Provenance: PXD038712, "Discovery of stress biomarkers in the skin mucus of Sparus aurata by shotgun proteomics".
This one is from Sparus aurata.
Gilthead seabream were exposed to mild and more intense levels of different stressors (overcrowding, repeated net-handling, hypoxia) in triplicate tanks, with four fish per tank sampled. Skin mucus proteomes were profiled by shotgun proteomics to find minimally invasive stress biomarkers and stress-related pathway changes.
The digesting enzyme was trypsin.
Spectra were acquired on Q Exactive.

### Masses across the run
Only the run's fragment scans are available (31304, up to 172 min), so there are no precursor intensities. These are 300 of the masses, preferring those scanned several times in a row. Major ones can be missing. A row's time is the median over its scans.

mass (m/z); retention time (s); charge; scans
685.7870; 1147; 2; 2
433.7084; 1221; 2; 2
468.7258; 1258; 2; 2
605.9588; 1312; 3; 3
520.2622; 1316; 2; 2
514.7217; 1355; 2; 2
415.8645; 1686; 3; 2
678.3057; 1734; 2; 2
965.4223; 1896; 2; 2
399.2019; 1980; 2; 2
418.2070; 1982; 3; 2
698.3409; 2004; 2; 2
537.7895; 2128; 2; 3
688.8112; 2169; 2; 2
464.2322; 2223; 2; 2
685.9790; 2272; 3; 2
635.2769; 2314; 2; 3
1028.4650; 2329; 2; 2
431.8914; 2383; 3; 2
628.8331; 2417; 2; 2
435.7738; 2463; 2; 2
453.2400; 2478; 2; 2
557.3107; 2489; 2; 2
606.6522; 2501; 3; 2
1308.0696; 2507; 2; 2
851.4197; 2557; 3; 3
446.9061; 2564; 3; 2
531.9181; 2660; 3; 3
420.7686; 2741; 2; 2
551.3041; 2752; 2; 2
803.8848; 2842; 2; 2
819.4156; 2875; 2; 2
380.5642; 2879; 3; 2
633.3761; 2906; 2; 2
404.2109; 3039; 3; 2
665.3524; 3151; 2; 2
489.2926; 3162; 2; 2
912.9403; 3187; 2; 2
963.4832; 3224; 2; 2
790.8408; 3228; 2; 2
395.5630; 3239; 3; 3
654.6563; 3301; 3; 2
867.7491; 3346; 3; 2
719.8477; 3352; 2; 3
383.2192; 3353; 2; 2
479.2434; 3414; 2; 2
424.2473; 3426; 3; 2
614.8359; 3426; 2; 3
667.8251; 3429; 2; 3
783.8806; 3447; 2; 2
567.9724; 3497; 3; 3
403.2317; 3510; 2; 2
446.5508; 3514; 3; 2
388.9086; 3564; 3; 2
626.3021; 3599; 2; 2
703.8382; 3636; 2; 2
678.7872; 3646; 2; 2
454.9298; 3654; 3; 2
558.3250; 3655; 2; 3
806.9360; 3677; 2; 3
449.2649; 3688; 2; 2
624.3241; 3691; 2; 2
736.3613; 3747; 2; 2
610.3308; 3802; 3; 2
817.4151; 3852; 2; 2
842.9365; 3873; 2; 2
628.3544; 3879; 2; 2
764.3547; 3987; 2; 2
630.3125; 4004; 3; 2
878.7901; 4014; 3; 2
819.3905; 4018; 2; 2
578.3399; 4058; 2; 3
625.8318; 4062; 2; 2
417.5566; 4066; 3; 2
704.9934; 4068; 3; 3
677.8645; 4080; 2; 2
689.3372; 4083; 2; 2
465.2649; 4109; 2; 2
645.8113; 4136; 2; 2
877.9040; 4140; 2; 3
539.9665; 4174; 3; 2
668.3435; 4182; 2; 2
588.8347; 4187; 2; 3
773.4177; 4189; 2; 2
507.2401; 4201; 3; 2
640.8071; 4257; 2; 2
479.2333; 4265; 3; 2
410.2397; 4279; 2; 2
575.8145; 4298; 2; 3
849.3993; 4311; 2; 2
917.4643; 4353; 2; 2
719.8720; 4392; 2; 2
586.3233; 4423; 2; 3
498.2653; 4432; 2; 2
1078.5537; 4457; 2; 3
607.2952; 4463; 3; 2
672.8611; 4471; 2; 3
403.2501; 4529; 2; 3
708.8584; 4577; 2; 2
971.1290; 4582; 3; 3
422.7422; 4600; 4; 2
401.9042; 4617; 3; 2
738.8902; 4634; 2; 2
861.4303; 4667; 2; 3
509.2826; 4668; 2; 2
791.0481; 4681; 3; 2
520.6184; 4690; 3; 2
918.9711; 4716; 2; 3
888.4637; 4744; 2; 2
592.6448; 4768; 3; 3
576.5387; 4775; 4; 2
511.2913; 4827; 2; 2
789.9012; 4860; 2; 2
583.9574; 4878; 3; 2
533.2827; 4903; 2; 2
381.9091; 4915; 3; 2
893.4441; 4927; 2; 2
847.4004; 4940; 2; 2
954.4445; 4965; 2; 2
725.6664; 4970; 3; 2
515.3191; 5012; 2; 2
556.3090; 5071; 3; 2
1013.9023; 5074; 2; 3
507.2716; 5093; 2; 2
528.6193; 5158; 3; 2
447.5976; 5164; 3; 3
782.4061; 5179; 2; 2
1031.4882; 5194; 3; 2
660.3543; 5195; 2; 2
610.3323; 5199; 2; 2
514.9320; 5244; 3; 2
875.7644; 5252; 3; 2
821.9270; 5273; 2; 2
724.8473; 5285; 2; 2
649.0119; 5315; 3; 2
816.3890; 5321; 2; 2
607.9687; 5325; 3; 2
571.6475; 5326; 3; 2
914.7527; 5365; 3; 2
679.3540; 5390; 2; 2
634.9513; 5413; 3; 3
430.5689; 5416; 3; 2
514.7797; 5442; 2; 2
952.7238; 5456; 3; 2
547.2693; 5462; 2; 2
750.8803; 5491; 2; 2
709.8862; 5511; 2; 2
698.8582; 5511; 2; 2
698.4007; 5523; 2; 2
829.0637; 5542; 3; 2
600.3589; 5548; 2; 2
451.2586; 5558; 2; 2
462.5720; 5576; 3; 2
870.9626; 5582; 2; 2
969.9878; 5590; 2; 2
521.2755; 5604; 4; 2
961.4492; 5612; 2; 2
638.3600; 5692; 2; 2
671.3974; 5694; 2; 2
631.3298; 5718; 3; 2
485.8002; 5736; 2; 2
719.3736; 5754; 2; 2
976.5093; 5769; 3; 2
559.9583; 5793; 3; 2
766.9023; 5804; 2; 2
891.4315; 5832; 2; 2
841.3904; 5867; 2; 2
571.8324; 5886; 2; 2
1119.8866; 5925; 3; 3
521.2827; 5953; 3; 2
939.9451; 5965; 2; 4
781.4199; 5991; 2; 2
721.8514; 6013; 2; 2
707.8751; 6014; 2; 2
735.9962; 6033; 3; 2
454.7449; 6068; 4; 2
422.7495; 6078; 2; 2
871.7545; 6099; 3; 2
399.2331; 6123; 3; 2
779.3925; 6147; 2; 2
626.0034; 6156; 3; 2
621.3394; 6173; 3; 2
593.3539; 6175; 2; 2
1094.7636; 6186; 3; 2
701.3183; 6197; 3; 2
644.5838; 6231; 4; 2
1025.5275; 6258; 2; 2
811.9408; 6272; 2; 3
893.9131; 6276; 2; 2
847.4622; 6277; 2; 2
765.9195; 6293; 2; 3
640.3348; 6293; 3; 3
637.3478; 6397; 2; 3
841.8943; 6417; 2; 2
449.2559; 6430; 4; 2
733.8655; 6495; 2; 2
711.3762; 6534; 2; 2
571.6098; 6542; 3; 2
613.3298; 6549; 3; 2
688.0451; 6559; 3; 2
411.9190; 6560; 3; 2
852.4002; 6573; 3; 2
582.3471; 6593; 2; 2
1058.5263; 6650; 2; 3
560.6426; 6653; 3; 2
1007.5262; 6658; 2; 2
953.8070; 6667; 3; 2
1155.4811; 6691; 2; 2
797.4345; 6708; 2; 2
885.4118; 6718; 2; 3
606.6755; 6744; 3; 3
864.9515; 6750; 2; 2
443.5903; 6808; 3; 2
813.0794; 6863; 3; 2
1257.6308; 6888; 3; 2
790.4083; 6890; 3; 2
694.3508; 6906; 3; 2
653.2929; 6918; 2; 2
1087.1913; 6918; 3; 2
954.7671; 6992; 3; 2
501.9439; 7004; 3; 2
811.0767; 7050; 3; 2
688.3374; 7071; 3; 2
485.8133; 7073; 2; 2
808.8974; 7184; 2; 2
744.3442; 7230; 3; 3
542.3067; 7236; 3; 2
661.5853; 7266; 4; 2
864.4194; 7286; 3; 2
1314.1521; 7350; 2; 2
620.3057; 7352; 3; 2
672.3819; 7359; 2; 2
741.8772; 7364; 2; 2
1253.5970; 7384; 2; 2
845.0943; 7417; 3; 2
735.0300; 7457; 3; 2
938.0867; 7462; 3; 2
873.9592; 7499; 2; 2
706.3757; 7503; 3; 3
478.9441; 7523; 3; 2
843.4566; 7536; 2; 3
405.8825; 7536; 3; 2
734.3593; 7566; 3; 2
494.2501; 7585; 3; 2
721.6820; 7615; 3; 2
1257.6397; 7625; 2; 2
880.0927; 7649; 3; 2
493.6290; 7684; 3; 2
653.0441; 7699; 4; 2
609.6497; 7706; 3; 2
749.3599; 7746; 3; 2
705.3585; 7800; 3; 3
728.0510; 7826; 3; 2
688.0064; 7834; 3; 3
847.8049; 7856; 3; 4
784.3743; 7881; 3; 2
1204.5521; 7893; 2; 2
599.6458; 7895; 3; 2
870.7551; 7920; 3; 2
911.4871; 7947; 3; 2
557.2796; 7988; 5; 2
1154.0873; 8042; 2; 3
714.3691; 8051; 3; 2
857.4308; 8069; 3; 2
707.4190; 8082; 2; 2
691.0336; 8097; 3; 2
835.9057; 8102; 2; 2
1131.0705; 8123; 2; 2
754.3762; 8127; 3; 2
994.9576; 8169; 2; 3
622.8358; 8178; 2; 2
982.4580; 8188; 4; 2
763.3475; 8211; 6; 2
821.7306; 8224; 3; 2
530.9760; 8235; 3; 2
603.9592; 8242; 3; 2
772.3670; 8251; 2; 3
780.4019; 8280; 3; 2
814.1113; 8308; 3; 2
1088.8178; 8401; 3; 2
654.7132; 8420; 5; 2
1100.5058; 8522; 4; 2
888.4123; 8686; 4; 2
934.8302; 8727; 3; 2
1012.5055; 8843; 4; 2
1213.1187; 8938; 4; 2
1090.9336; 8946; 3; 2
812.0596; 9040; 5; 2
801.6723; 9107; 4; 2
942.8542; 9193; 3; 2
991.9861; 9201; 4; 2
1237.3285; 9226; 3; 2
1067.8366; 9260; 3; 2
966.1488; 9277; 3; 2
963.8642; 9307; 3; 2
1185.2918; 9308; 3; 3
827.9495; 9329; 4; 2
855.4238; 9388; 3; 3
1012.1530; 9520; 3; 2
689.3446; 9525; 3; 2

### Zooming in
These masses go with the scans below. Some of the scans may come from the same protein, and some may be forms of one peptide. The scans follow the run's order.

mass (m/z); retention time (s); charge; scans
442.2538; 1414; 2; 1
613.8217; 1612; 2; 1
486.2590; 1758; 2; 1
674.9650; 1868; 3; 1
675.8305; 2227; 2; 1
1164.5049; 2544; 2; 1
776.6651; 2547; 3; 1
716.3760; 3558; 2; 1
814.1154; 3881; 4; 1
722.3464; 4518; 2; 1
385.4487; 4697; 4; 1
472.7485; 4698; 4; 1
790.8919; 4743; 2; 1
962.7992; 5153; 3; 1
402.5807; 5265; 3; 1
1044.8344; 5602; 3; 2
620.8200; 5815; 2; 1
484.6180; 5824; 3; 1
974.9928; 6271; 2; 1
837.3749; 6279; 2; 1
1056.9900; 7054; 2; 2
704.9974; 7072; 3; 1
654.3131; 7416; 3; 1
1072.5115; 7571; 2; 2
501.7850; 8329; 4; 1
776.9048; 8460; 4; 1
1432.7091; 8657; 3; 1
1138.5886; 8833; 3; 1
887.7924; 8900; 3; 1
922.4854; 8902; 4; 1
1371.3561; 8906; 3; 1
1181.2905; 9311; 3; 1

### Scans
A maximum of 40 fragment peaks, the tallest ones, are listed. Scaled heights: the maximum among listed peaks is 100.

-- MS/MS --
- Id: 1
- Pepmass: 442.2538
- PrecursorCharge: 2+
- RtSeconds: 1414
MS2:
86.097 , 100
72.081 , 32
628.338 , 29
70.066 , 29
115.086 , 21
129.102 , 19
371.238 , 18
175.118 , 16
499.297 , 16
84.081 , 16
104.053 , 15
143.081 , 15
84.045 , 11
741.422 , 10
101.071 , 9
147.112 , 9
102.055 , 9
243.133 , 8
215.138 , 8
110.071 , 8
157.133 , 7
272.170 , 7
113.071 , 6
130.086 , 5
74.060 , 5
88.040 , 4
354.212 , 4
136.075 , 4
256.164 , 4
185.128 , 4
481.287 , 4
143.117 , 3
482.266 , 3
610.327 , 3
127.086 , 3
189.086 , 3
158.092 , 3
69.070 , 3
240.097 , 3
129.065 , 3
Peptide candidates:
1) AAIEQPVR | 99%
Source protein: Transmembrane 9 superfamily member (tm9sf5, A0A671UV79)
Marked peaks: 70.066 [Imm-P], 72.081 [Imm-V], 84.045 [Imm-E-H2O], 86.097 [Imm-L/I], 101.071 [Imm-Q], 102.055 [Imm-E], 115.086 [a2], 143.081 [b2], 157.133 [int AI-CO], 158.092 [y1-NH3], 175.118 [y1], 185.128 [int AI], 215.138 [int IE-CO], 243.133 [int IE], 256.164 [b3], 354.212 [y3-NH3], 371.238 [y3], 481.287 [y4-H2O], 482.266 [y4-NH3], 499.297 [y4], 628.338 [y5], 741.422 [y6]

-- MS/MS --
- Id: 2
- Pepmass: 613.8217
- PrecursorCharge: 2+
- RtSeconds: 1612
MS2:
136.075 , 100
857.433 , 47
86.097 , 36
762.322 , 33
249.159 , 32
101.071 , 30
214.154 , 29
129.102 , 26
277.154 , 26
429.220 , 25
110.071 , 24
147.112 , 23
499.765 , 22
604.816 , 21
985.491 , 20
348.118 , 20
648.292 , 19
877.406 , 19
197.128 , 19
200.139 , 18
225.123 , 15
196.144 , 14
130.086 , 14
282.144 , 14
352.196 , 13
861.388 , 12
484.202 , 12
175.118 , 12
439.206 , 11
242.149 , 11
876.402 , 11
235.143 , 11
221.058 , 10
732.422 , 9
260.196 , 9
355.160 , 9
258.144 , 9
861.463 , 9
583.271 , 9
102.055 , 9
Peptide candidates:
1) QLGAPEQEVQK | 90%
Source protein: AP-2 complex subunit alpha (AP2A2, A0A671U2W7)
Marked peaks: 86.097 [Imm-L/I], 101.071 [a1], 102.055 [Imm-E], 129.102 [y1-H2O], 130.086 [y1-NH3], 147.112 [y1], 214.154 [a2], 225.123 [b2-NH3], 242.149 [b2], 258.144 [y2-NH3], 282.144 [b3-NH3], 352.196 [b4-H2O], 355.160 [int PEQ], 429.220 [y7++], 484.202 [int PEQE], 583.271 [int PEQEV], 604.816 [precursor-H2O++], 857.433 [y7], 985.491 [y9]

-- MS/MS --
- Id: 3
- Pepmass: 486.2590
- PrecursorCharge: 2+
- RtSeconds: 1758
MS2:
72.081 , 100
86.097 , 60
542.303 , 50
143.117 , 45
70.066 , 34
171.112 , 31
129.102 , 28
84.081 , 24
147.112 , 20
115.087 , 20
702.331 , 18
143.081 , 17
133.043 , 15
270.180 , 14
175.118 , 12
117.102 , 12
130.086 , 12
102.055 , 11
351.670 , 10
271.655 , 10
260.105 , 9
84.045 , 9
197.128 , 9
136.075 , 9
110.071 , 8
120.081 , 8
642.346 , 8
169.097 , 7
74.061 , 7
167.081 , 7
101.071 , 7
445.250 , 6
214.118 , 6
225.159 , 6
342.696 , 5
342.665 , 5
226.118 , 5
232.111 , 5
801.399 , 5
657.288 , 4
Peptide candidates:
1) GLVC(+57.02)PAAGAR | 99%
Source protein: Phosphoribosylformylglycinamidine synthase (PFAS, A0A671VX58)
Marked peaks: 70.066 [Imm-P], 72.081 [Imm-V], 86.097 [Imm-L/I], 115.087 [int AA-CO], 133.043 [Imm-C(cam)], 143.081 [int AA], 143.117 [a2], 169.097 [int PA], 171.112 [b2], 175.118 [y1], 232.111 [int VC(+57.02)-CO], 260.105 [int VC(+57.02)], 270.180 [b3], 271.655 [y6++], 351.670 [y7++], 445.250 [y5], 542.303 [y6], 702.331 [y7], 801.399 [y8]

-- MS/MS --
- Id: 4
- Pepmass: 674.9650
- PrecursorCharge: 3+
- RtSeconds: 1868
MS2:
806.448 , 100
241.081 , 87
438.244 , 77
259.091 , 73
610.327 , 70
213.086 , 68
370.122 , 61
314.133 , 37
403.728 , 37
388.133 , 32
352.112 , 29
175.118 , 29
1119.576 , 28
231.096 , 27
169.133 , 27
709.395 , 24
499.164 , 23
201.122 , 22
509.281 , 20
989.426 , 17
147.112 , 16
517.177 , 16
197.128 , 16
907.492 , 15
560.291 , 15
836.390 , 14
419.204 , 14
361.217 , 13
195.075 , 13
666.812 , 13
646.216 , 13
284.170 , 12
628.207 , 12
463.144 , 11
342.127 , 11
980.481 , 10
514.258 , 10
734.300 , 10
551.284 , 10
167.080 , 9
Peptide candidates:
1) EEEEEEEPDTPVTAPGHK | 99%
Source protein: non-specific serine/threonine protein kinase (SLK, A0A671WEK7)
Marked peaks: 147.112 [y1], 169.133 [int PV-CO], 197.128 [int PV], 201.122 [int VT], 213.086 [int PD], 231.096 [a2], 241.081 [b2-H2O], 259.091 [b2], 284.170 [y2], 314.133 [int PDT], 342.127 [int EPD], 370.122 [b3-H2O], 388.133 [b3], 403.728 [y8++], 438.244 [y4], 499.164 [b4-H2O], 509.281 [y5], 517.177 [b4], 551.284 [y11-H2O++], 560.291 [y11++], 610.327 [y6], 628.207 [b5-H2O], 646.216 [b5], 709.395 [y7], 806.448 [y8], 907.492 [y9], 1119.576 [y11]

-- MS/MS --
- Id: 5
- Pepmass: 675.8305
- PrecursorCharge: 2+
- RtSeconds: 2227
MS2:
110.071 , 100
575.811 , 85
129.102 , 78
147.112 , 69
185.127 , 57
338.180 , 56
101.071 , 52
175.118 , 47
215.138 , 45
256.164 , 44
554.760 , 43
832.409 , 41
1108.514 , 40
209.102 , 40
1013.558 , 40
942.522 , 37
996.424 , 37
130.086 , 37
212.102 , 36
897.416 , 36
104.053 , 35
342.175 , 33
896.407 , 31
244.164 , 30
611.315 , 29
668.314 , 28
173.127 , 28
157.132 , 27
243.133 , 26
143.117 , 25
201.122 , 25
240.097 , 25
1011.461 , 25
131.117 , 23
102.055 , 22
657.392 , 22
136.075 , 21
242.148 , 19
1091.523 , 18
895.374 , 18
Peptide candidates:
1) LEPNTQAQMYR | 99%
Source protein: a variant or close relative of AP-2 complex subunit alpha (AP2A2, A0A671U2W7)
Marked peaks: 101.071 [Imm-Q], 102.055 [Imm-E], 104.053 [Imm-M], 136.075 [Imm-Y], 175.118 [y1], 215.138 [a2], 243.133 [b2], 338.180 [y2], 554.760 [y9++], 668.314 [y5], 897.416 [y7], 1011.461 [y8], 1108.514 [y9]

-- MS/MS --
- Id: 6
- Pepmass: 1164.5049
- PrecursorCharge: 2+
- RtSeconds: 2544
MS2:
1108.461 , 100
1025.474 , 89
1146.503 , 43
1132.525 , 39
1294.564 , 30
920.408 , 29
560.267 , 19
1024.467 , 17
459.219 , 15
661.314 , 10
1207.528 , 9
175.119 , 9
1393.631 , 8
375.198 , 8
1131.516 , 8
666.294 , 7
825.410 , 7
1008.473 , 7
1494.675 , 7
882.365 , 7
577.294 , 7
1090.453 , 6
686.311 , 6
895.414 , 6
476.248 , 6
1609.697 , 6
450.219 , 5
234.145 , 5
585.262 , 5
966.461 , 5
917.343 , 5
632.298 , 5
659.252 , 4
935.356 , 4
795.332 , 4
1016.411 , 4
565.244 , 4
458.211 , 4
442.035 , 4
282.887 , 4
Peptide candidates:
1) ADESTSQDTVSVPESETDSESK | 90%
Source protein: non-specific serine/threonine protein kinase (SLK, A0A671WEK7)
Marked peaks: 234.145 [y2], 450.219 [y4], 565.244 [y5], 659.252 [int PESETD], 666.294 [y6], 795.332 [y7], 882.365 [y8], 917.343 [b9-H2O], 935.356 [b9], 1016.411 [b10-H2O], 1090.453 [y10-H2O], 1108.461 [y10], 1207.528 [y11], 1294.564 [y12], 1393.631 [y13], 1494.675 [y14], 1609.697 [y15]

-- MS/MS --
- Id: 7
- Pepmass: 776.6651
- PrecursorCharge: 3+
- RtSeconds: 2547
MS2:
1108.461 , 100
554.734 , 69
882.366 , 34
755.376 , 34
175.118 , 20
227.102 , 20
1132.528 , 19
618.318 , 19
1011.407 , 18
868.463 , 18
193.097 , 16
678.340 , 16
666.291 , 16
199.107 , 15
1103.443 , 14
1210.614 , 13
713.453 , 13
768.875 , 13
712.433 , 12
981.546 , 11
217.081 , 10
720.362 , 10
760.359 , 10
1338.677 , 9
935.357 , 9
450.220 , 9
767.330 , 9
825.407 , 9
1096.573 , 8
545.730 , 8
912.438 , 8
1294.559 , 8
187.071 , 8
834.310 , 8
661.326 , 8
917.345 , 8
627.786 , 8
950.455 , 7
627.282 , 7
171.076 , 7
Same neutral mass as scan 6, in a different charge state and at about the same time. Recurring here: scan 6's b9, y4, y6, y8, y10 and y12.
Peptide candidates:
1) ADESTSQDTVSVPESETDSESK | 90%
Source protein: non-specific serine/threonine protein kinase (SLK, A0A671WEK7)
Marked peaks: 187.071 [b2], 199.107 [int PE-CO], 217.081 [int ES], 227.102 [int PE], 450.220 [y4], 545.730 [y10-H2O++], 554.734 [y10++], 666.291 [y6], 834.310 [b8], 882.366 [y8], 917.345 [b9-H2O], 935.357 [b9], 1011.407 [y9], 1103.443 [b11-H2O], 1108.461 [y10], 1294.559 [y12]
Probably co-isolated: NTQNDLLHSENIR (2+), giving 175.118 [y1], 618.318 [y5], 755.376 [y6], 868.463 [y7], 981.546 [y8], 1096.573 [y9], 1210.614 [y10], 1338.677 [y11]

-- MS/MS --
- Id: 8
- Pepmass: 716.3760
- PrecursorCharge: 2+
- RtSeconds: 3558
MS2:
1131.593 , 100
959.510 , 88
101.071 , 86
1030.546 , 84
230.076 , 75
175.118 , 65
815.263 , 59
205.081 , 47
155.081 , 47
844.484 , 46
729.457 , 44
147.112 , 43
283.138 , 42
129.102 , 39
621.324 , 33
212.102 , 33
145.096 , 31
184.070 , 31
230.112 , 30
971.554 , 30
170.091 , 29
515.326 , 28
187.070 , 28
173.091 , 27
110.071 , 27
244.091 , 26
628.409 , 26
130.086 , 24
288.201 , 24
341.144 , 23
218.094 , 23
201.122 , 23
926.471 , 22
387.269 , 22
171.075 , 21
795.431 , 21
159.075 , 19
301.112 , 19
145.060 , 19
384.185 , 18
Peptide candidates:
1) ATQTADDTLQVIR | 99%
Source protein: Apolipoprotein A-IV-like (LOC115566727, A0A671WJF9)
Marked peaks: 101.071 [Imm-Q], 145.096 [a2], 155.081 [b2-H2O], 159.075 [int AD-CO], 173.091 [b2], 175.118 [y1], 187.070 [int AD], 212.102 [int TQ-H2O], 230.112 [int TQ], 283.138 [b3-H2O], 288.201 [y2], 384.185 [b4-H2O], 387.269 [y3], 515.326 [y4], 621.324 [y11-H2O++], 628.409 [y5], 729.457 [y6], 844.484 [y7], 959.510 [y8], 1030.546 [y9], 1131.593 [y10]

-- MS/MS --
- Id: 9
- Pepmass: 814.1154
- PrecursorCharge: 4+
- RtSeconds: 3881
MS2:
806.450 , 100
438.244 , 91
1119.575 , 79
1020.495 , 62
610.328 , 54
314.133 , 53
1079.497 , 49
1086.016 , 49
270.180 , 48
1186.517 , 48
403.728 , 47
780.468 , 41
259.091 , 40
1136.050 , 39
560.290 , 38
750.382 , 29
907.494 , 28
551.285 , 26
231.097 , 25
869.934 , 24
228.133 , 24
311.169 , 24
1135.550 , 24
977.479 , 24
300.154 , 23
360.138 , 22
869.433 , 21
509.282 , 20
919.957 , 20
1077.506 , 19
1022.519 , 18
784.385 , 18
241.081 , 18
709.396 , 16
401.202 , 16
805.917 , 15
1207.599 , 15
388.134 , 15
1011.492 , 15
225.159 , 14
Relative to scan 4, this peptide measures about 1230.56 Da heavier. Recurring here: that scan's y5, y6, y7, y8, y8++, y9, y11 and y11++.
Peptide candidates:
1) AEVTEEIEDSKEEEEEEEPDTPVTAPGHK | 90%
Source protein: non-specific serine/threonine protein kinase (SLK, A0A671WEK7)
Marked peaks: 231.097 [int TE], 241.081 [int EE-H2O], 259.091 [int EE], 300.154 [b3], 314.133 [int PDT], 360.138 [int TEE], 388.134 [int EEE], 401.202 [b4], 403.728 [y8++], 438.244 [y4], 509.282 [y5], 551.285 [y11-H2O++], 560.290 [y11++], 610.328 [y6], 709.396 [y7], 806.450 [y8], 907.494 [y9], 1022.519 [y10], 1119.575 [y11]

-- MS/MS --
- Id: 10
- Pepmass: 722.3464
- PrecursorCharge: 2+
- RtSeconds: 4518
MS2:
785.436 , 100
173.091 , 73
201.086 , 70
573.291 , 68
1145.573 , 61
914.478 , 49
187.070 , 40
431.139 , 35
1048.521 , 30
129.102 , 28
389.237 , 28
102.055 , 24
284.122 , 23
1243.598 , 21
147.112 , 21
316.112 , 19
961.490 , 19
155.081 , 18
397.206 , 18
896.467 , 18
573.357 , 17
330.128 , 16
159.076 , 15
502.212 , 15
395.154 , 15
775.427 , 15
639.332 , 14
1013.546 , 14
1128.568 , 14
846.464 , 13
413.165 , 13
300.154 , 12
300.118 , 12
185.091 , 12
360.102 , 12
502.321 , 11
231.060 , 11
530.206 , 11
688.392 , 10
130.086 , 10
Peptide candidates:
1) AEDDVEPDAILEK | 99%
Source protein: Drebrin-like a (A0A671VT34)
Marked peaks: 102.055 [Imm-E], 129.102 [y1-H2O], 130.086 [y1-NH3], 147.112 [y1], 159.076 [int DA-CO], 173.091 [a2], 187.070 [int DA], 201.086 [b2], 231.060 [int DD], 284.122 [int PDA], 300.154 [int DAI], 316.112 [b3], 330.128 [int DDV], 360.102 [int EDD], 389.237 [y3], 397.206 [int PDAI], 413.165 [int EPDA], 431.139 [b4], 502.212 [a5], 502.321 [y4], 530.206 [b5], 573.357 [y5], 639.332 [int PDAILE], 785.436 [y7], 896.467 [y8-H2O], 914.478 [y8], 1013.546 [y9], 1128.568 [y10], 1243.598 [y11]

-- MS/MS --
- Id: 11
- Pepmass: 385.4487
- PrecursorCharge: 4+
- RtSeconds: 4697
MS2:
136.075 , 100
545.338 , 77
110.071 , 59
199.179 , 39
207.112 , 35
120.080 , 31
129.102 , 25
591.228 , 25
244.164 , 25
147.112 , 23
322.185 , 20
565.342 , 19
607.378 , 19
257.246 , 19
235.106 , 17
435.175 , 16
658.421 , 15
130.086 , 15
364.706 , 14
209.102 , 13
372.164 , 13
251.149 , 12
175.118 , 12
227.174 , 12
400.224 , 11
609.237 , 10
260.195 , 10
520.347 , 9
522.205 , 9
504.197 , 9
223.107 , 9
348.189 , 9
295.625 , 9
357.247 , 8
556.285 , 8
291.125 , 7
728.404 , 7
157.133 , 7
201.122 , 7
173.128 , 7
Peptide candidates:
1) EWHSSLAYAHLPK | 99%
Source protein: acetyl-CoA carboxylase (ACACA, A0A671USZ3)
Marked peaks: 110.071 [Imm-H], 129.102 [y1-H2O], 130.086 [y1-NH3], 136.075 [Imm-Y], 147.112 [y1], 173.128 [int SL-CO], 201.122 [int SL], 207.112 [int AY-CO], 209.102 [int AH], 235.106 [int AY], 244.164 [y2], 251.149 [int HL], 322.185 [int AHL], 348.189 [int LAY], 357.247 [y3], 364.706 [y6++], 372.164 [int YAH], 400.224 [y7++], 435.175 [b3-H2O], 522.205 [b4-H2O], 565.342 [y5], 609.237 [b5-H2O], 728.404 [y6]

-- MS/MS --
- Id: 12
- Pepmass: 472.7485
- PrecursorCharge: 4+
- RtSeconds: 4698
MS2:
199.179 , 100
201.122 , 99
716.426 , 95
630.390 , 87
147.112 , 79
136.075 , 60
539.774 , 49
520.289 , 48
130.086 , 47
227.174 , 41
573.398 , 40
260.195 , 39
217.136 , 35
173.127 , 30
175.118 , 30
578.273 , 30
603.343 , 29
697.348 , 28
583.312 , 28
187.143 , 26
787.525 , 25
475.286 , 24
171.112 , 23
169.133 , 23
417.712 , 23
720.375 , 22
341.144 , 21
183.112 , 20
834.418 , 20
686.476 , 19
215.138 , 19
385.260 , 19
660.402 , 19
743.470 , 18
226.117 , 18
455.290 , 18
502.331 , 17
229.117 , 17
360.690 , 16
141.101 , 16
Peptide candidates:
1) DLKPENIMLNHEGHIK | 99%
Source protein: Ribosomal protein S6 kinase (RPS6KB2, A0A671UU63)
Marked peaks: 130.086 [y1-NH3], 147.112 [y1], 201.122 [a2], 229.117 [b2], 260.195 [y2], 341.144 [int PEN], 360.690 [y6++], 417.712 [y7++], 539.774 [y9++], 697.348 [b6], 720.375 [y6], 834.418 [y7]

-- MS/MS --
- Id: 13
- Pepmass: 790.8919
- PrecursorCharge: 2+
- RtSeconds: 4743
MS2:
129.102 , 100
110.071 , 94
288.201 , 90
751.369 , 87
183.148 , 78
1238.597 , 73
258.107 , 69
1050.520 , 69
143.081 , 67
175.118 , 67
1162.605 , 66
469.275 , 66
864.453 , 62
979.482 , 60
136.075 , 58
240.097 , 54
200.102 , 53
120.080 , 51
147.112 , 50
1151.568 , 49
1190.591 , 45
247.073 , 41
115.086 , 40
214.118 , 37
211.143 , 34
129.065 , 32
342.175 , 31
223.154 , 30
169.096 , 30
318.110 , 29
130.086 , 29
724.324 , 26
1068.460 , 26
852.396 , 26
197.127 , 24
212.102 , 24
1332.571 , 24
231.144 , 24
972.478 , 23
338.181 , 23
Peptide candidates:
1) AAAQSTADIGGFSDLR at M+1 | 90%
Source protein: Poly [ADP-ribose] polymerase (PARP1, A0A671XE96)
Marked peaks: 115.086 [a2], 120.080 [Imm-F], 143.081 [b2], 175.118 [y1], 214.118 [b3], 288.201 [y2], 342.175 [b4], 751.369 [y7], 864.453 [y8], 979.482 [y9], 1050.520 [y10], 1151.568 [y11], 1238.597 [y12]
Probably co-isolated: SEHEQLTENIPIQYNSGHFK (3+), giving 147.112 [y1], 724.324 [b6], 852.396 [y7], 1068.460 [b9], 1190.591 [y10]

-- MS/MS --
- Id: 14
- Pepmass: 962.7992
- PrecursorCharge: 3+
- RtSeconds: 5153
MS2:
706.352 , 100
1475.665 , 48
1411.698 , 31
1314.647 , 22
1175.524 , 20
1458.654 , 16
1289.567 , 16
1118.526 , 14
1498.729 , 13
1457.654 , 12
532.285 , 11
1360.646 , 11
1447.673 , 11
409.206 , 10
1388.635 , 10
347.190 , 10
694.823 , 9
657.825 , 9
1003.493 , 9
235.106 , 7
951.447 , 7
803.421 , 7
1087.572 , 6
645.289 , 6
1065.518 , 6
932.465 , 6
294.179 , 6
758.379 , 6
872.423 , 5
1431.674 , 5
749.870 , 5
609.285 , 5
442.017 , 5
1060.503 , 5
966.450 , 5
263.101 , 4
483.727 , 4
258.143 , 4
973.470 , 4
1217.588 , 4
Peptide candidates:
1) DFLRPENTSDNVSPPVDAETQQVAEK | 99%
Source protein: SURP and G-patch domain containing 1 (SUGP1, A0A671WWN5)
Marked peaks: 235.106 [a2], 258.143 [y2-H2O], 263.101 [b2], 294.179 [int PPV], 347.190 [y3], 409.206 [int PPVD], 532.285 [b4], 609.285 [int PPVDAE], 645.289 [b11++], 657.825 [y12++], 694.823 [b12++], 706.352 [y13++], 749.870 [y14++], 758.379 [b6], 803.421 [y7], 872.423 [b7], 932.465 [y8], 973.470 [b8], 1003.493 [y9], 1060.503 [b9], 1118.526 [y10], 1175.524 [b10], 1217.588 [y11], 1289.567 [b11], 1314.647 [y12], 1360.646 [a12], 1388.635 [b12], 1411.698 [y13], 1447.673 [a13], 1457.654 [b13-H2O], 1458.654 [b13-NH3], 1475.665 [b13], 1498.729 [y14]

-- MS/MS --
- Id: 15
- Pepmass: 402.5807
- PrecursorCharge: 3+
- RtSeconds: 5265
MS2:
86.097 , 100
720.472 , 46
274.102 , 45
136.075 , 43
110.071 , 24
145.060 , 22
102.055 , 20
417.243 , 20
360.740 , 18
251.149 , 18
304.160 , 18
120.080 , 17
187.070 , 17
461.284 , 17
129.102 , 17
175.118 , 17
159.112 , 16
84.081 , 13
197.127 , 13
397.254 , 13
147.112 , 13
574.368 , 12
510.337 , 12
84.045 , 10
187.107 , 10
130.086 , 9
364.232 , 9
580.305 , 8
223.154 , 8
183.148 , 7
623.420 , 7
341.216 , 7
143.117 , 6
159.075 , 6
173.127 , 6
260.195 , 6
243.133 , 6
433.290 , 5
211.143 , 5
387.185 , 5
Peptide candidates:
1) VSGELPLLHIK | 99%
Source protein: Vacuolar protein sorting 13 homolog C (VPS13C, A0A671VVB0)
Marked peaks: 84.045 [Imm-E-H2O], 84.081 [Imm-K-NH3], 86.097 [Imm-L/I], 102.055 [Imm-E], 110.071 [Imm-H], 129.102 [y1-H2O], 130.086 [y1-NH3], 145.060 [int SG], 147.112 [y1], 159.075 [int GE-CO], 159.112 [a2], 183.148 [int LP-CO], 187.070 [int GE], 187.107 [b2], 211.143 [int LP], 223.154 [int LH-CO], 243.133 [int EL], 251.149 [int LH], 260.195 [y2], 274.102 [int SGE], 360.740 [y6++], 364.232 [int LLH], 387.185 [int SGEL], 397.254 [y3], 461.284 [int PLLH], 510.337 [y4], 574.368 [int PLLHI], 623.420 [y5], 720.472 [y6]

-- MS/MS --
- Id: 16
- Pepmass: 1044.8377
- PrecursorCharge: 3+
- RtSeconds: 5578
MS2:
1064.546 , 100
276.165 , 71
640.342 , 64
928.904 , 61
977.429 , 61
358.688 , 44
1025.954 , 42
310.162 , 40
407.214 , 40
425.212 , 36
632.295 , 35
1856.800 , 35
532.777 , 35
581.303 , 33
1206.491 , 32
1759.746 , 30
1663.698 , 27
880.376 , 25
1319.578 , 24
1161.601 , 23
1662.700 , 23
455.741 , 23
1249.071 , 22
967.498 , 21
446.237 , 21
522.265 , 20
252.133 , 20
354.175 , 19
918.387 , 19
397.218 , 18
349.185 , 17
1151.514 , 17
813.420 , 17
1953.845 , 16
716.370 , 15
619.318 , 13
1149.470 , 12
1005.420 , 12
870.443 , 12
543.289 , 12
Peptide candidates: unknown

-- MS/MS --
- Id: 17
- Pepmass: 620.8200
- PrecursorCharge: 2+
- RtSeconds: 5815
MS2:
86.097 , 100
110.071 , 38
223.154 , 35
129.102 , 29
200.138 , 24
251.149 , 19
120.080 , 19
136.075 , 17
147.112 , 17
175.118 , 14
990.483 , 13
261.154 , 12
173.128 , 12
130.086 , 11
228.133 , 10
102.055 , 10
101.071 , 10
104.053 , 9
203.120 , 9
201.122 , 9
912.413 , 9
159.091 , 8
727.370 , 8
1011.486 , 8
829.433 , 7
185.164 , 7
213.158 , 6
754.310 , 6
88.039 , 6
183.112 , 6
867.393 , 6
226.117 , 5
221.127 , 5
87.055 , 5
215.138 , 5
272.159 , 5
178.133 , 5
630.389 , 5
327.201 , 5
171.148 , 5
Peptide candidates:
1) HISWDDLLNK | 99%
Source protein: Ribosomal protein S6 kinase (RPS6KB2, A0A671UU63)
Marked peaks: 86.097 [Imm-L/I], 87.055 [Imm-N], 88.039 [Imm-D], 110.071 [Imm-H], 129.102 [y1-H2O], 130.086 [y1-NH3], 147.112 [y1], 159.091 [Imm-W], 173.128 [int IS-CO], 183.112 [int IS-H2O], 200.138 [int LN-CO], 201.122 [int IS], 223.154 [a2], 228.133 [int LN], 251.149 [b2], 261.154 [y2], 754.310 [b6], 867.393 [b7], 990.483 [y8]

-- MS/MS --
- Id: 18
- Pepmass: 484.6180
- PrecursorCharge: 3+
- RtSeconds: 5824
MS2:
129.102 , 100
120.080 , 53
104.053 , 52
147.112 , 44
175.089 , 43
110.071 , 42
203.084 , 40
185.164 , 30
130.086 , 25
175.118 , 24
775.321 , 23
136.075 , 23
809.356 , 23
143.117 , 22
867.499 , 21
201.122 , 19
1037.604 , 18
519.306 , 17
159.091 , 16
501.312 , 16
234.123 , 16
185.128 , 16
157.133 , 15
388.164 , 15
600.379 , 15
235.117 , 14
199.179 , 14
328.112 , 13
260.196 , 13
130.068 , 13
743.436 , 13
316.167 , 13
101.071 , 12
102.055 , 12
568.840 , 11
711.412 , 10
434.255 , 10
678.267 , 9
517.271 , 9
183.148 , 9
Peptide candidates:
1) MALVGLGVNHTVLK | 99%
Source protein: Ubiquinol-cytochrome c reductase core protein 2b (UQCRC2, A0A671TVW8)
Marked peaks: 104.053 [Imm-M], 110.071 [Imm-H], 129.102 [y1-H2O], 130.086 [y1-NH3], 147.112 [y1], 175.089 [a2], 203.084 [b2], 260.196 [y2], 316.167 [b3], 434.255 [y8++], 519.306 [y10++], 568.840 [y11++], 711.412 [y6], 867.499 [y8], 1037.604 [y10]

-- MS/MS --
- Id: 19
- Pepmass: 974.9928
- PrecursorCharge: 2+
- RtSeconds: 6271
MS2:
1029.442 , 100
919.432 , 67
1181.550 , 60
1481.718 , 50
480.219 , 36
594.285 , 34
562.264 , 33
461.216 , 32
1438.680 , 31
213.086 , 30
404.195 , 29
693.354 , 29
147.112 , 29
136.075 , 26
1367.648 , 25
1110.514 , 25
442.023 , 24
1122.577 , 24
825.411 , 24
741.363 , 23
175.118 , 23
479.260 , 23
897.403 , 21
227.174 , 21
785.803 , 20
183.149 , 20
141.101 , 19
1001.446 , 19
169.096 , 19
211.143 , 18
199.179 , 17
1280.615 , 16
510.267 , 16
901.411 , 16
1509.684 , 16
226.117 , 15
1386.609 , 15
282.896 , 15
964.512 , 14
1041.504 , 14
Peptide candidates:
1) VSNPIASVANVSNADFSTR | 90%
Source protein: Stomatin (EPB72)-like 3b (STOML3, A0A671VKU2)
Marked peaks: 169.096 [b2-H2O], 175.118 [y1], 510.267 [y4], 897.403 [y8], 1110.514 [y10], 1122.577 [b12-NH3], 1181.550 [y11], 1280.615 [y12], 1367.648 [y13], 1438.680 [y14]

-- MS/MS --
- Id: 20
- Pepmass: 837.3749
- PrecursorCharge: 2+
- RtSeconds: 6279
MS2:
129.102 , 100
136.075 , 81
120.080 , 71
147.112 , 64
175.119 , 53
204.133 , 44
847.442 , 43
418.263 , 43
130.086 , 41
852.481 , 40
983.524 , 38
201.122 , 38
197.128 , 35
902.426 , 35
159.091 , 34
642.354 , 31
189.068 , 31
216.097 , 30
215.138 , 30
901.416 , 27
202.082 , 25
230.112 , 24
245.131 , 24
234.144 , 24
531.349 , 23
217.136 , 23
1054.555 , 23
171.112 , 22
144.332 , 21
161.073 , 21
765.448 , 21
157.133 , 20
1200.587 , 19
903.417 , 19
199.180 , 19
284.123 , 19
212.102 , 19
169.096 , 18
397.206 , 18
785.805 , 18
Peptide candidates:
1) GMSNDDAMSAYITLGK | 90%
Source protein: Acyl-CoA binding domain containing 7 (ACBD7, A0A671UQK5)
Marked peaks: 129.102 [y1-H2O], 130.086 [y1-NH3], 136.075 [Imm-Y], 147.112 [y1], 161.073 [a2], 189.068 [b2], 204.133 [y2], 418.263 [y4], 531.349 [y5], 765.448 [y7], 852.481 [y8], 983.524 [y9], 1054.555 [y10]

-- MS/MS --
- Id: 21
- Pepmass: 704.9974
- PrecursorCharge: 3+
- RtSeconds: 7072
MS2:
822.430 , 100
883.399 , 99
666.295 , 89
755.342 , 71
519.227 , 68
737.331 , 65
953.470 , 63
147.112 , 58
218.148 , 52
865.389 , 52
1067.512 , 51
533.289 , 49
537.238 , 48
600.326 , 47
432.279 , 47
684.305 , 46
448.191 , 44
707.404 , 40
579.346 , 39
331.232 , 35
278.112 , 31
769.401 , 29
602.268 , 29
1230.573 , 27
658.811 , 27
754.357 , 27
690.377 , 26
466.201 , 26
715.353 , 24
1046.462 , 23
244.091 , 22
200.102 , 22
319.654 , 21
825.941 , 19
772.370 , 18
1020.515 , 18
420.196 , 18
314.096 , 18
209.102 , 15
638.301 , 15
Peptide candidates:
1) EGAAHAFAQYNMDQFTLAK | 99%
Source protein: F-actin-capping protein subunit alpha (capza1a, A0A671TI53)
Marked peaks: 147.112 [y1], 200.102 [int AQ], 209.102 [int AH], 218.148 [y2], 244.091 [int DQ], 278.112 [int YN], 331.232 [y3], 432.279 [y4], 448.191 [b5-H2O], 466.201 [b5], 519.227 [b6-H2O], 537.238 [b6], 579.346 [y5], 666.295 [b7-H2O], 684.305 [b7], 690.377 [y6-NH3], 707.404 [y6], 737.331 [b8-H2O], 755.342 [b8], 822.430 [y7], 865.389 [b9-H2O], 883.399 [b9], 953.470 [y8], 1046.462 [b10], 1067.512 [y9], 1230.573 [y10]

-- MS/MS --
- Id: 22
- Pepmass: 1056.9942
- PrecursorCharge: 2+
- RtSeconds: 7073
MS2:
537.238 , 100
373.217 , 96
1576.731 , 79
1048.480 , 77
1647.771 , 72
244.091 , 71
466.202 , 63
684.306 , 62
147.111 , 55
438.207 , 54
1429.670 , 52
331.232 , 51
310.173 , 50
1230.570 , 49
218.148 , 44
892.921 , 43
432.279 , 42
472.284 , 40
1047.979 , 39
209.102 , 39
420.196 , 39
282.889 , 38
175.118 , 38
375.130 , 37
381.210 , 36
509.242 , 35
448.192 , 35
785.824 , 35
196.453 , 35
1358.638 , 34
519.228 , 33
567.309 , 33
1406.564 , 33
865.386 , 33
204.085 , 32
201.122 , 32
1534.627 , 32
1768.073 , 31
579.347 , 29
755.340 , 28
The same neutral mass as scan 21, in a different charge state and at about the same time. The peaks in common include that scan's b7, b8, y1, y2, y3, y4, y5 and y10.
Peptide candidates:
1) EGAAHAFAQYNMDQFTLAK | 99%
Source protein: F-actin-capping protein subunit alpha (capza1a, A0A671TI53)
Marked peaks: 147.111 [y1], 201.122 [y2-NH3], 209.102 [int AH], 218.148 [y2], 244.091 [int DQ], 331.232 [y3], 375.130 [int MDQ], 432.279 [y4], 438.207 [a5], 448.192 [b5-H2O], 466.202 [b5], 509.242 [a6], 519.228 [b6-H2O], 537.238 [b6], 579.347 [y5], 684.306 [b7], 755.340 [b8], 865.386 [b9-H2O], 892.921 [y15++], 1047.979 [precursor-H2O++], 1048.480 [precursor-NH3++], 1230.570 [y10], 1358.638 [y11], 1406.564 [b13], 1429.670 [y12], 1534.627 [b14], 1576.731 [y13], 1647.771 [y14]

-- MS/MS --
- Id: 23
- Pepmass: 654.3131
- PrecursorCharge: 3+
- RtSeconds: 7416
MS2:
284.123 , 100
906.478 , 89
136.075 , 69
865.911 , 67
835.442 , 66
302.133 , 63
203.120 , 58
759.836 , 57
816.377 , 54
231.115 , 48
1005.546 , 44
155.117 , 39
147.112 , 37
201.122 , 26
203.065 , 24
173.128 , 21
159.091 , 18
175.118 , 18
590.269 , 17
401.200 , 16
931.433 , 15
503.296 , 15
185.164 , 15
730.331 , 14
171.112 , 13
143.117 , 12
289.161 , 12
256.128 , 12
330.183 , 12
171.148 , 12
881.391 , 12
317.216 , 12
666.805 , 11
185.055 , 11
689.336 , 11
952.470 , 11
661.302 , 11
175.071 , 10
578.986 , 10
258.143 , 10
Peptide candidates:
1) VMVLGEWEERWQENR | 95%
Source protein: thiopurine S-methyltransferase (LOC115578729, A0A671VXK9)
Marked peaks: 159.091 [Imm-W], 175.118 [y1], 203.120 [a2], 231.115 [b2], 289.161 [y2], 330.183 [b3], 666.805 [y9++], 759.836 [y11++], 816.377 [y12++], 865.911 [y13++], 931.433 [y14++]
Probably co-isolated: DSVVAGFQWAVK (2+), giving 147.112 [y1], 203.065 [b2], 302.133 [b3], 317.216 [y3], 401.200 [b4], 503.296 [y4], 835.442 [y7], 906.478 [y8], 1005.546 [y9]

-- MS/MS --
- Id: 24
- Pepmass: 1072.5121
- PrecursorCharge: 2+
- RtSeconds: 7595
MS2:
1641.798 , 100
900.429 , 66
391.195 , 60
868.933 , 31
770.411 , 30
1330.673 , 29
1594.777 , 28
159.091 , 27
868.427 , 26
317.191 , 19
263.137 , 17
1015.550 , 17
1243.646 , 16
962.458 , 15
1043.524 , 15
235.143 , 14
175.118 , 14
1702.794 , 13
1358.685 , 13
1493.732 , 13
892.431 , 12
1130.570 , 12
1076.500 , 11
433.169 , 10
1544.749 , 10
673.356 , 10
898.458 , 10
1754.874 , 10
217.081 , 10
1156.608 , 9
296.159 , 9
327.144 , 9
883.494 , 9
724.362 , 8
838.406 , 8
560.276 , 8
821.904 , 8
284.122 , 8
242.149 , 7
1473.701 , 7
Peptide candidates:
1) SFSEVTYSSLC(+57.02)LPENIAAR | 90%
Source protein: Si:dkey-17e16.9 (LOC115573718, A0A671WXM6)
Marked peaks: 175.118 [y1], 317.191 [y3], 433.169 [b4-H2O], 673.356 [y6], 770.411 [y7], 883.494 [y8], 1043.524 [y9], 1156.608 [y10], 1243.646 [y11], 1330.673 [y12], 1493.732 [y13], 1594.777 [y14]
Probably co-isolated: YVQLPADEVDTQLLQDAAR (2+), giving 263.137 [b2], 391.195 [b3], 560.276 [y5], 1015.550 [y9], 1130.570 [y10], 1358.685 [y12], 1473.701 [y13], 1544.749 [y14], 1641.798 [y15], 1754.874 [y16]

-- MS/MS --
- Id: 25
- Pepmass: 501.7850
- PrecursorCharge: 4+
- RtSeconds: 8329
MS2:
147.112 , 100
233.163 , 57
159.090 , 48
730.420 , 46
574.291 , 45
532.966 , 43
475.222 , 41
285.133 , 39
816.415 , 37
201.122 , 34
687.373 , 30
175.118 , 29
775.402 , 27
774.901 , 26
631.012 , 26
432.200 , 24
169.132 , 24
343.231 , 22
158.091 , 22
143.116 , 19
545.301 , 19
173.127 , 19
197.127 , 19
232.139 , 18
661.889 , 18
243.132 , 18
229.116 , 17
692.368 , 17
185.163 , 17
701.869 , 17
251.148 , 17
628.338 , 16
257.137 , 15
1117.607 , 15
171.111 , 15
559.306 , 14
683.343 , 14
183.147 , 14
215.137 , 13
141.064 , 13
Peptide candidates:
1) IFFHHLDNLRPSLAPVK | 90%
Source protein: WD repeat and FYVE domain containing 3 (WDFY3, A0A671XQI1)
Marked peaks: 147.112 [y1], 233.163 [a2], 343.231 [y3], 432.200 [int FFH], 532.966 [y14+++], 631.012 [y16+++], 661.889 [y12++], 730.420 [y13++]

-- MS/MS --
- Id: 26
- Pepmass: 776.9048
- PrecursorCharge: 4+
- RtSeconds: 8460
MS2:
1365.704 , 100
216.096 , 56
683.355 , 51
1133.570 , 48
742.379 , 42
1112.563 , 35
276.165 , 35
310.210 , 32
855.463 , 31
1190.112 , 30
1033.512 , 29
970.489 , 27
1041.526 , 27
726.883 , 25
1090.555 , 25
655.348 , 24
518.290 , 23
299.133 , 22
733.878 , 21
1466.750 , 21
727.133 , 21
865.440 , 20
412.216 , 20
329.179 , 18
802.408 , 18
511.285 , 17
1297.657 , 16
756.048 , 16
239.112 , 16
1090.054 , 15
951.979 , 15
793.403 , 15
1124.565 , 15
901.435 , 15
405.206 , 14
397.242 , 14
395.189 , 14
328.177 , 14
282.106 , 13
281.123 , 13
Peptide candidates:
1) NSPLVSQLSLYDIAHTPGVAADLSHIETR | 99%
Source protein: Malate dehydrogenase (MDH2, A0A671X6Z0)
Marked peaks: 216.096 [int SQ], 239.112 [int HT], 276.165 [y2], 281.123 [b3-H2O], 282.106 [b3-NH3], 299.133 [b3], 310.210 [int PLV], 328.177 [y5++], 329.179 [int SQL], 395.189 [b4-NH3], 397.242 [int SPLV], 405.206 [y3], 412.216 [b4], 511.285 [b5], 518.290 [y4], 655.348 [y5], 683.355 [y13++], 733.878 [y14++], 742.379 [y6], 756.048 [y21+++], 793.403 [y15-H2O++], 802.408 [y15++], 855.463 [y7], 865.440 [y24+++], 951.979 [y18++], 970.489 [y8], 1033.512 [y19++], 1041.526 [y9], 1090.054 [y20++], 1090.555 [y20++ M+1], 1112.563 [y10], 1124.565 [y21-H2O++], 1133.570 [y21++], 1190.112 [y22++], 1297.657 [y24++], 1365.704 [y13], 1466.750 [y14]

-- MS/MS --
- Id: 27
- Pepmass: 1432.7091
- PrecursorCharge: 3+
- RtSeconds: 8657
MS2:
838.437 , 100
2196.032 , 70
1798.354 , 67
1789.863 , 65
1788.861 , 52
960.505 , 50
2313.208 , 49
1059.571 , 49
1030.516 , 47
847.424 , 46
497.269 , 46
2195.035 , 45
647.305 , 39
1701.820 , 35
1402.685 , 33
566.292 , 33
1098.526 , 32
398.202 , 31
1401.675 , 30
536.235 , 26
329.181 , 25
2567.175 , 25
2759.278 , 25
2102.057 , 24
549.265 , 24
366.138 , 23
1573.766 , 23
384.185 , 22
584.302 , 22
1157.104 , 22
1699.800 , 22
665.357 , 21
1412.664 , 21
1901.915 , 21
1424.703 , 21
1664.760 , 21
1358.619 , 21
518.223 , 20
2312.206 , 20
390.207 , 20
Peptide candidates:
1) SQLSVSVPPYTPVFLDGWQPPVSDSTSQTLEDPIESQHK | 60%
Source protein: EPS8 signaling adaptor L1a (eps8l1a, A0A671W900), if the peptide is right
Marked peaks: 329.181 [b3], 398.202 [b4-H2O], 497.269 [b5-H2O], 584.302 [b6-H2O], 838.437 [y7], 1424.703 [y12], 1699.800 [y15], 1798.354 [y32++], 2102.057 [b19], 2195.035 [y20], 2196.032 [y20 M+1]

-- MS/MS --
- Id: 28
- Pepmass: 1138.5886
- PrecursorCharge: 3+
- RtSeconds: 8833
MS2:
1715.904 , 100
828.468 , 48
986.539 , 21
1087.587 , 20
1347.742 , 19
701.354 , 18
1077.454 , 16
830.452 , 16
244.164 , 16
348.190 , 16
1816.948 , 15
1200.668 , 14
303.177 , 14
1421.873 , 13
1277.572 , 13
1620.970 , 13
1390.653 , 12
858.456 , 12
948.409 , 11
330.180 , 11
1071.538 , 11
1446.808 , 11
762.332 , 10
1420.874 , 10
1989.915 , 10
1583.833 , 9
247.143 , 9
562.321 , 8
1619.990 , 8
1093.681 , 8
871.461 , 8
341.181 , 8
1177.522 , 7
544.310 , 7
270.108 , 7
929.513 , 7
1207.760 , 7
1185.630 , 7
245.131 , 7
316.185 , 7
Peptide candidates:
1) IASSIVAQTAGIPTLPWSGTALTVEWTENDQR at M+1 | 60%
Source protein: acetyl-CoA carboxylase (ACACA, A0A671USZ3), if the peptide is right
Marked peaks: 244.164 [a3], 303.177 [y2], 341.181 [b4-H2O], 762.332 [y6], 948.409 [y7], 1077.454 [y8], 1277.572 [y10], 1390.653 [y11], 1989.915 [y17]

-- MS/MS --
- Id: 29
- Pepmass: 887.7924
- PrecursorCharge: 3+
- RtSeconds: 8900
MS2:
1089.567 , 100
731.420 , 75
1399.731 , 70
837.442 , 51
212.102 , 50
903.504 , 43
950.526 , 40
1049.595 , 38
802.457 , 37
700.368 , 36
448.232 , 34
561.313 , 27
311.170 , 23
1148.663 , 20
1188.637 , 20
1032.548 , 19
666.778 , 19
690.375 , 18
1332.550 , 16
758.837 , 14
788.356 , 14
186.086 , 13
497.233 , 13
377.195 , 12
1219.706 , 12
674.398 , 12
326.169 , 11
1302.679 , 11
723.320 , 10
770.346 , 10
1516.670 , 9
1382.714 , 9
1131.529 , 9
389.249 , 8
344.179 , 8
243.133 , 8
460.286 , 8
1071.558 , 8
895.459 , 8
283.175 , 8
Peptide candidates:
1) GQSSMTTILETLPNVGETAGLIAMAR | 99%
Source protein: Si:dkey-17e16.9 (LOC115573718, A0A671WXM6)
Marked peaks: 186.086 [b2], 212.102 [int PN], 243.133 [int LE], 311.170 [int PNV], 326.169 [int LET-H2O], 344.179 [int LET], 377.195 [y3], 448.232 [y4], 497.233 [int PNVGE], 561.313 [y5], 674.398 [y6], 700.368 [y14++], 731.420 [y7], 788.356 [b8-H2O], 802.457 [y8], 903.504 [y9], 1032.548 [y10], 1071.558 [y11-H2O], 1089.567 [y11], 1131.529 [b11-H2O], 1188.637 [y12], 1302.679 [y13], 1382.714 [y14-NH3], 1399.731 [y14]
Probably co-isolated: KVGDDAEDQTASDLAVVLFETATLR (3+), giving 389.249 [y3], 460.286 [y4], 690.375 [y6], 837.442 [y7], 950.526 [y8], 1049.595 [y9], 1148.663 [y10], 1219.706 [y11], 1332.550 [b13], 1516.670 [b15]

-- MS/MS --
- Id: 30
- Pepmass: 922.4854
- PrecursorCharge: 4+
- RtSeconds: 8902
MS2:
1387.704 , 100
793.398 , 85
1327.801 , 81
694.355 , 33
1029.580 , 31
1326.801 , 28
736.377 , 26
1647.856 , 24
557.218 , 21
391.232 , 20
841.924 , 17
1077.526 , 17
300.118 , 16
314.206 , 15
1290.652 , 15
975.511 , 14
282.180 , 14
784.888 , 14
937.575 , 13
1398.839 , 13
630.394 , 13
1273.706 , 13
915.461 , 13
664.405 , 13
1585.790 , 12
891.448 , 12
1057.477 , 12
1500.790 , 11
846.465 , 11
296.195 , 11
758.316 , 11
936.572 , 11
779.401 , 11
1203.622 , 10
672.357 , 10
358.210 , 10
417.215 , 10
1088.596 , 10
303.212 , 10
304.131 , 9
Peptide candidates:
1) LMPIAIQLHQQPSEENPIFLPSDLETDWLLAK | 90%
Source protein: Si:dkey-17e16.9 (LOC115573718, A0A671WXM6)
Marked peaks: 282.180 [int PIA], 300.118 [int PSD], 314.206 [y3-NH3], 358.210 [int PIF], 557.218 [int PSEEN], 630.394 [y5], 694.355 [y12++], 846.465 [y7], 915.461 [b16++], 975.511 [y8], 1088.596 [y9], 1203.622 [y10], 1273.706 [b11], 1290.652 [y11], 1387.704 [y12], 1500.790 [y13], 1647.856 [y14]

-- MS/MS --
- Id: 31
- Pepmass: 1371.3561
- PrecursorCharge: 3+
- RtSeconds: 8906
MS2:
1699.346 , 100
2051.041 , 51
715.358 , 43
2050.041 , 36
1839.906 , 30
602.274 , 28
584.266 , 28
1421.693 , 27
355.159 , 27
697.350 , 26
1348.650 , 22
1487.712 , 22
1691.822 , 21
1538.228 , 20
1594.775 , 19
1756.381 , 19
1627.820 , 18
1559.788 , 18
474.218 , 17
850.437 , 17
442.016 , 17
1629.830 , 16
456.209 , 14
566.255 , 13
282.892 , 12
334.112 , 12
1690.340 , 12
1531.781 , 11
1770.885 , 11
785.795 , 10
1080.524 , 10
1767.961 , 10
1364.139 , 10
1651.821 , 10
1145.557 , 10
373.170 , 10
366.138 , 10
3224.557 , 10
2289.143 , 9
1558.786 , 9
Peptide candidates: unassigned

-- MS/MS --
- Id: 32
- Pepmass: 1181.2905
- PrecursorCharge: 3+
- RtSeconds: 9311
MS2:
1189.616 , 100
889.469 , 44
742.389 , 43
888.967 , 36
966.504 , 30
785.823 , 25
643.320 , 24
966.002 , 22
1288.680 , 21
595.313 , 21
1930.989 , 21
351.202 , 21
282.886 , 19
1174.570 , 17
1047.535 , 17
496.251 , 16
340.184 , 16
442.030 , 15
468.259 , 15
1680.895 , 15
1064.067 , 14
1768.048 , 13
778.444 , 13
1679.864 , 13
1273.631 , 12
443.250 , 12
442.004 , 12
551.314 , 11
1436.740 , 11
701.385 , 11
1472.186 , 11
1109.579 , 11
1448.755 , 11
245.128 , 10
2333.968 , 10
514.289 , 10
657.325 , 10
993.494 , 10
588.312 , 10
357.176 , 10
Peptide candidates:
1) YLLDTLLYNPELYPGPPFFVPDAQVQSLFGK | 90%
Source protein: thiopurine S-methyltransferase (LOC115578729, A0A671VXK9)
Marked peaks: 245.128 [int PF], 340.184 [y6++], 351.202 [y3], 443.250 [int LLDT], 496.251 [int PGPPF], 551.314 [y5], 588.312 [int PPFFV], 595.313 [y11++], 643.320 [int PGPPFF], 657.325 [int PELYPG], 701.385 [b6-H2O], 778.444 [y7], 888.967 [y16++], 889.469 [y8-NH3], 966.002 [y18++], 966.504 [y18++ M+1], 1047.535 [y19++], 1109.579 [b9], 1189.616 [y11], 1288.680 [y12], 1448.755 [b12], 1679.864 [y15], 1680.895 [y30-H2O++], 1930.989 [y18]

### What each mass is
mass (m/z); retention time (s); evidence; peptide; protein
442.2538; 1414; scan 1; AAIEQPVR; tm9sf5
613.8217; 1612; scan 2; QLGAPEQEVQK; AP2A2
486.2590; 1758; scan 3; GLVC(+57.02)PAAGAR; PFAS
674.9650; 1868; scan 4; EEEEEEEPDTPVTAPGHK; SLK
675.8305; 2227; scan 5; LEPNTQAQMYR; a variant or close relative of AP2A2
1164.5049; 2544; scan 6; ADESTSQDTVSVPESETDSESK; SLK
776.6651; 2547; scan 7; ADESTSQDTVSVPESETDSESK; SLK
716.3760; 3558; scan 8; ATQTADDTLQVIR; Apolipoprotein A-IV-like (A0A671WJF9)
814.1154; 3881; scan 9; AEVTEEIEDSKEEEEEEEPDTPVTAPGHK; SLK
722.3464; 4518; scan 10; AEDDVEPDAILEK; Drebrin-like a (A0A671VT34)
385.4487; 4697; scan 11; EWHSSLAYAHLPK; ACACA
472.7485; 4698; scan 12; DLKPENIMLNHEGHIK; RPS6KB2
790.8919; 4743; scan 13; AAAQSTADIGGFSDLR at M+1; PARP1
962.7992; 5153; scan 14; DFLRPENTSDNVSPPVDAETQQVAEK; SUGP1
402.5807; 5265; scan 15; VSGELPLLHIK; VPS13C
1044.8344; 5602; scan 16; unknown; -
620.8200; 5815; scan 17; HISWDDLLNK; RPS6KB2
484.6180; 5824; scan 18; MALVGLGVNHTVLK; UQCRC2
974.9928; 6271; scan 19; VSNPIASVANVSNADFSTR; STOML3
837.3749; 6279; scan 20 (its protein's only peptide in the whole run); GMSNDDAMSAYITLGK; ACBD7 (rests on one peptide)
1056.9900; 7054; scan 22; EGAAHAFAQYNMDQFTLAK; capza1a
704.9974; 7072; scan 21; EGAAHAFAQYNMDQFTLAK; capza1a
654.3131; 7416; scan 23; VMVLGEWEERWQENR; thiopurine S-methyltransferase (A0A671VXK9)
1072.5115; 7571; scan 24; SFSEVTYSSLC(+57.02)LPENIAAR; Si:dkey-17e16.9 (A0A671WXM6)
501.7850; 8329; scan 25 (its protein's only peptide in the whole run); IFFHHLDNLRPSLAPVK; WDFY3 (rests on one peptide)
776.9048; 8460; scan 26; NSPLVSQLSLYDIAHTPGVAADLSHIETR; MDH2
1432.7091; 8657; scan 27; SQLSVSVPPYTPVFLDGWQPPVSDSTSQTLEDPIESQHK (uncertain); eps8l1a, if the peptide is right
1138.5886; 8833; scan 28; IASSIVAQTAGIPTLPWSGTALTVEWTENDQR at M+1 (uncertain); ACACA, if the peptide is right
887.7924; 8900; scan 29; GQSSMTTILETLPNVGETAGLIAMAR; Si:dkey-17e16.9 (A0A671WXM6)
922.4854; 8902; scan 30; LMPIAIQLHQQPSEENPIFLPSDLETDWLLAK; Si:dkey-17e16.9 (A0A671WXM6)
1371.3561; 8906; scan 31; unknown; -
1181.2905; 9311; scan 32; YLLDTLLYNPELYPGPPFFVPDAQVQSLFGK; thiopurine S-methyltransferase (A0A671VXK9)

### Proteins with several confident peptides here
- Scans 2 and 5: 2 peptides of AP-2 complex subunit alpha (AP2A2, A0A671U2W7) or of its close relatives.
- Scans 4, 6, 7 and 9: 3 peptides of non-specific serine/threonine protein kinase (SLK, A0A671WEK7). These scans cover residues 310-338 and 676-697 of its 1204 residues.
- Scans 12 and 17: 2 peptides of Ribosomal protein S6 kinase (RPS6KB2, A0A671UU63). These scans cover residues 183-198 and 319-328 of its 470 residues.
- Scans 23 and 32: 2 peptides of thiopurine S-methyltransferase (LOC115578729, A0A671VXK9). These scans cover residues 38-52 and 195-225 of its 262 residues.
- Scans 24, 29 and 30: 3 peptides of Si:dkey-17e16.9 (LOC115573718, A0A671WXM6). These scans cover residues 294-325, 402-420 and 540-565 of its 633 residues.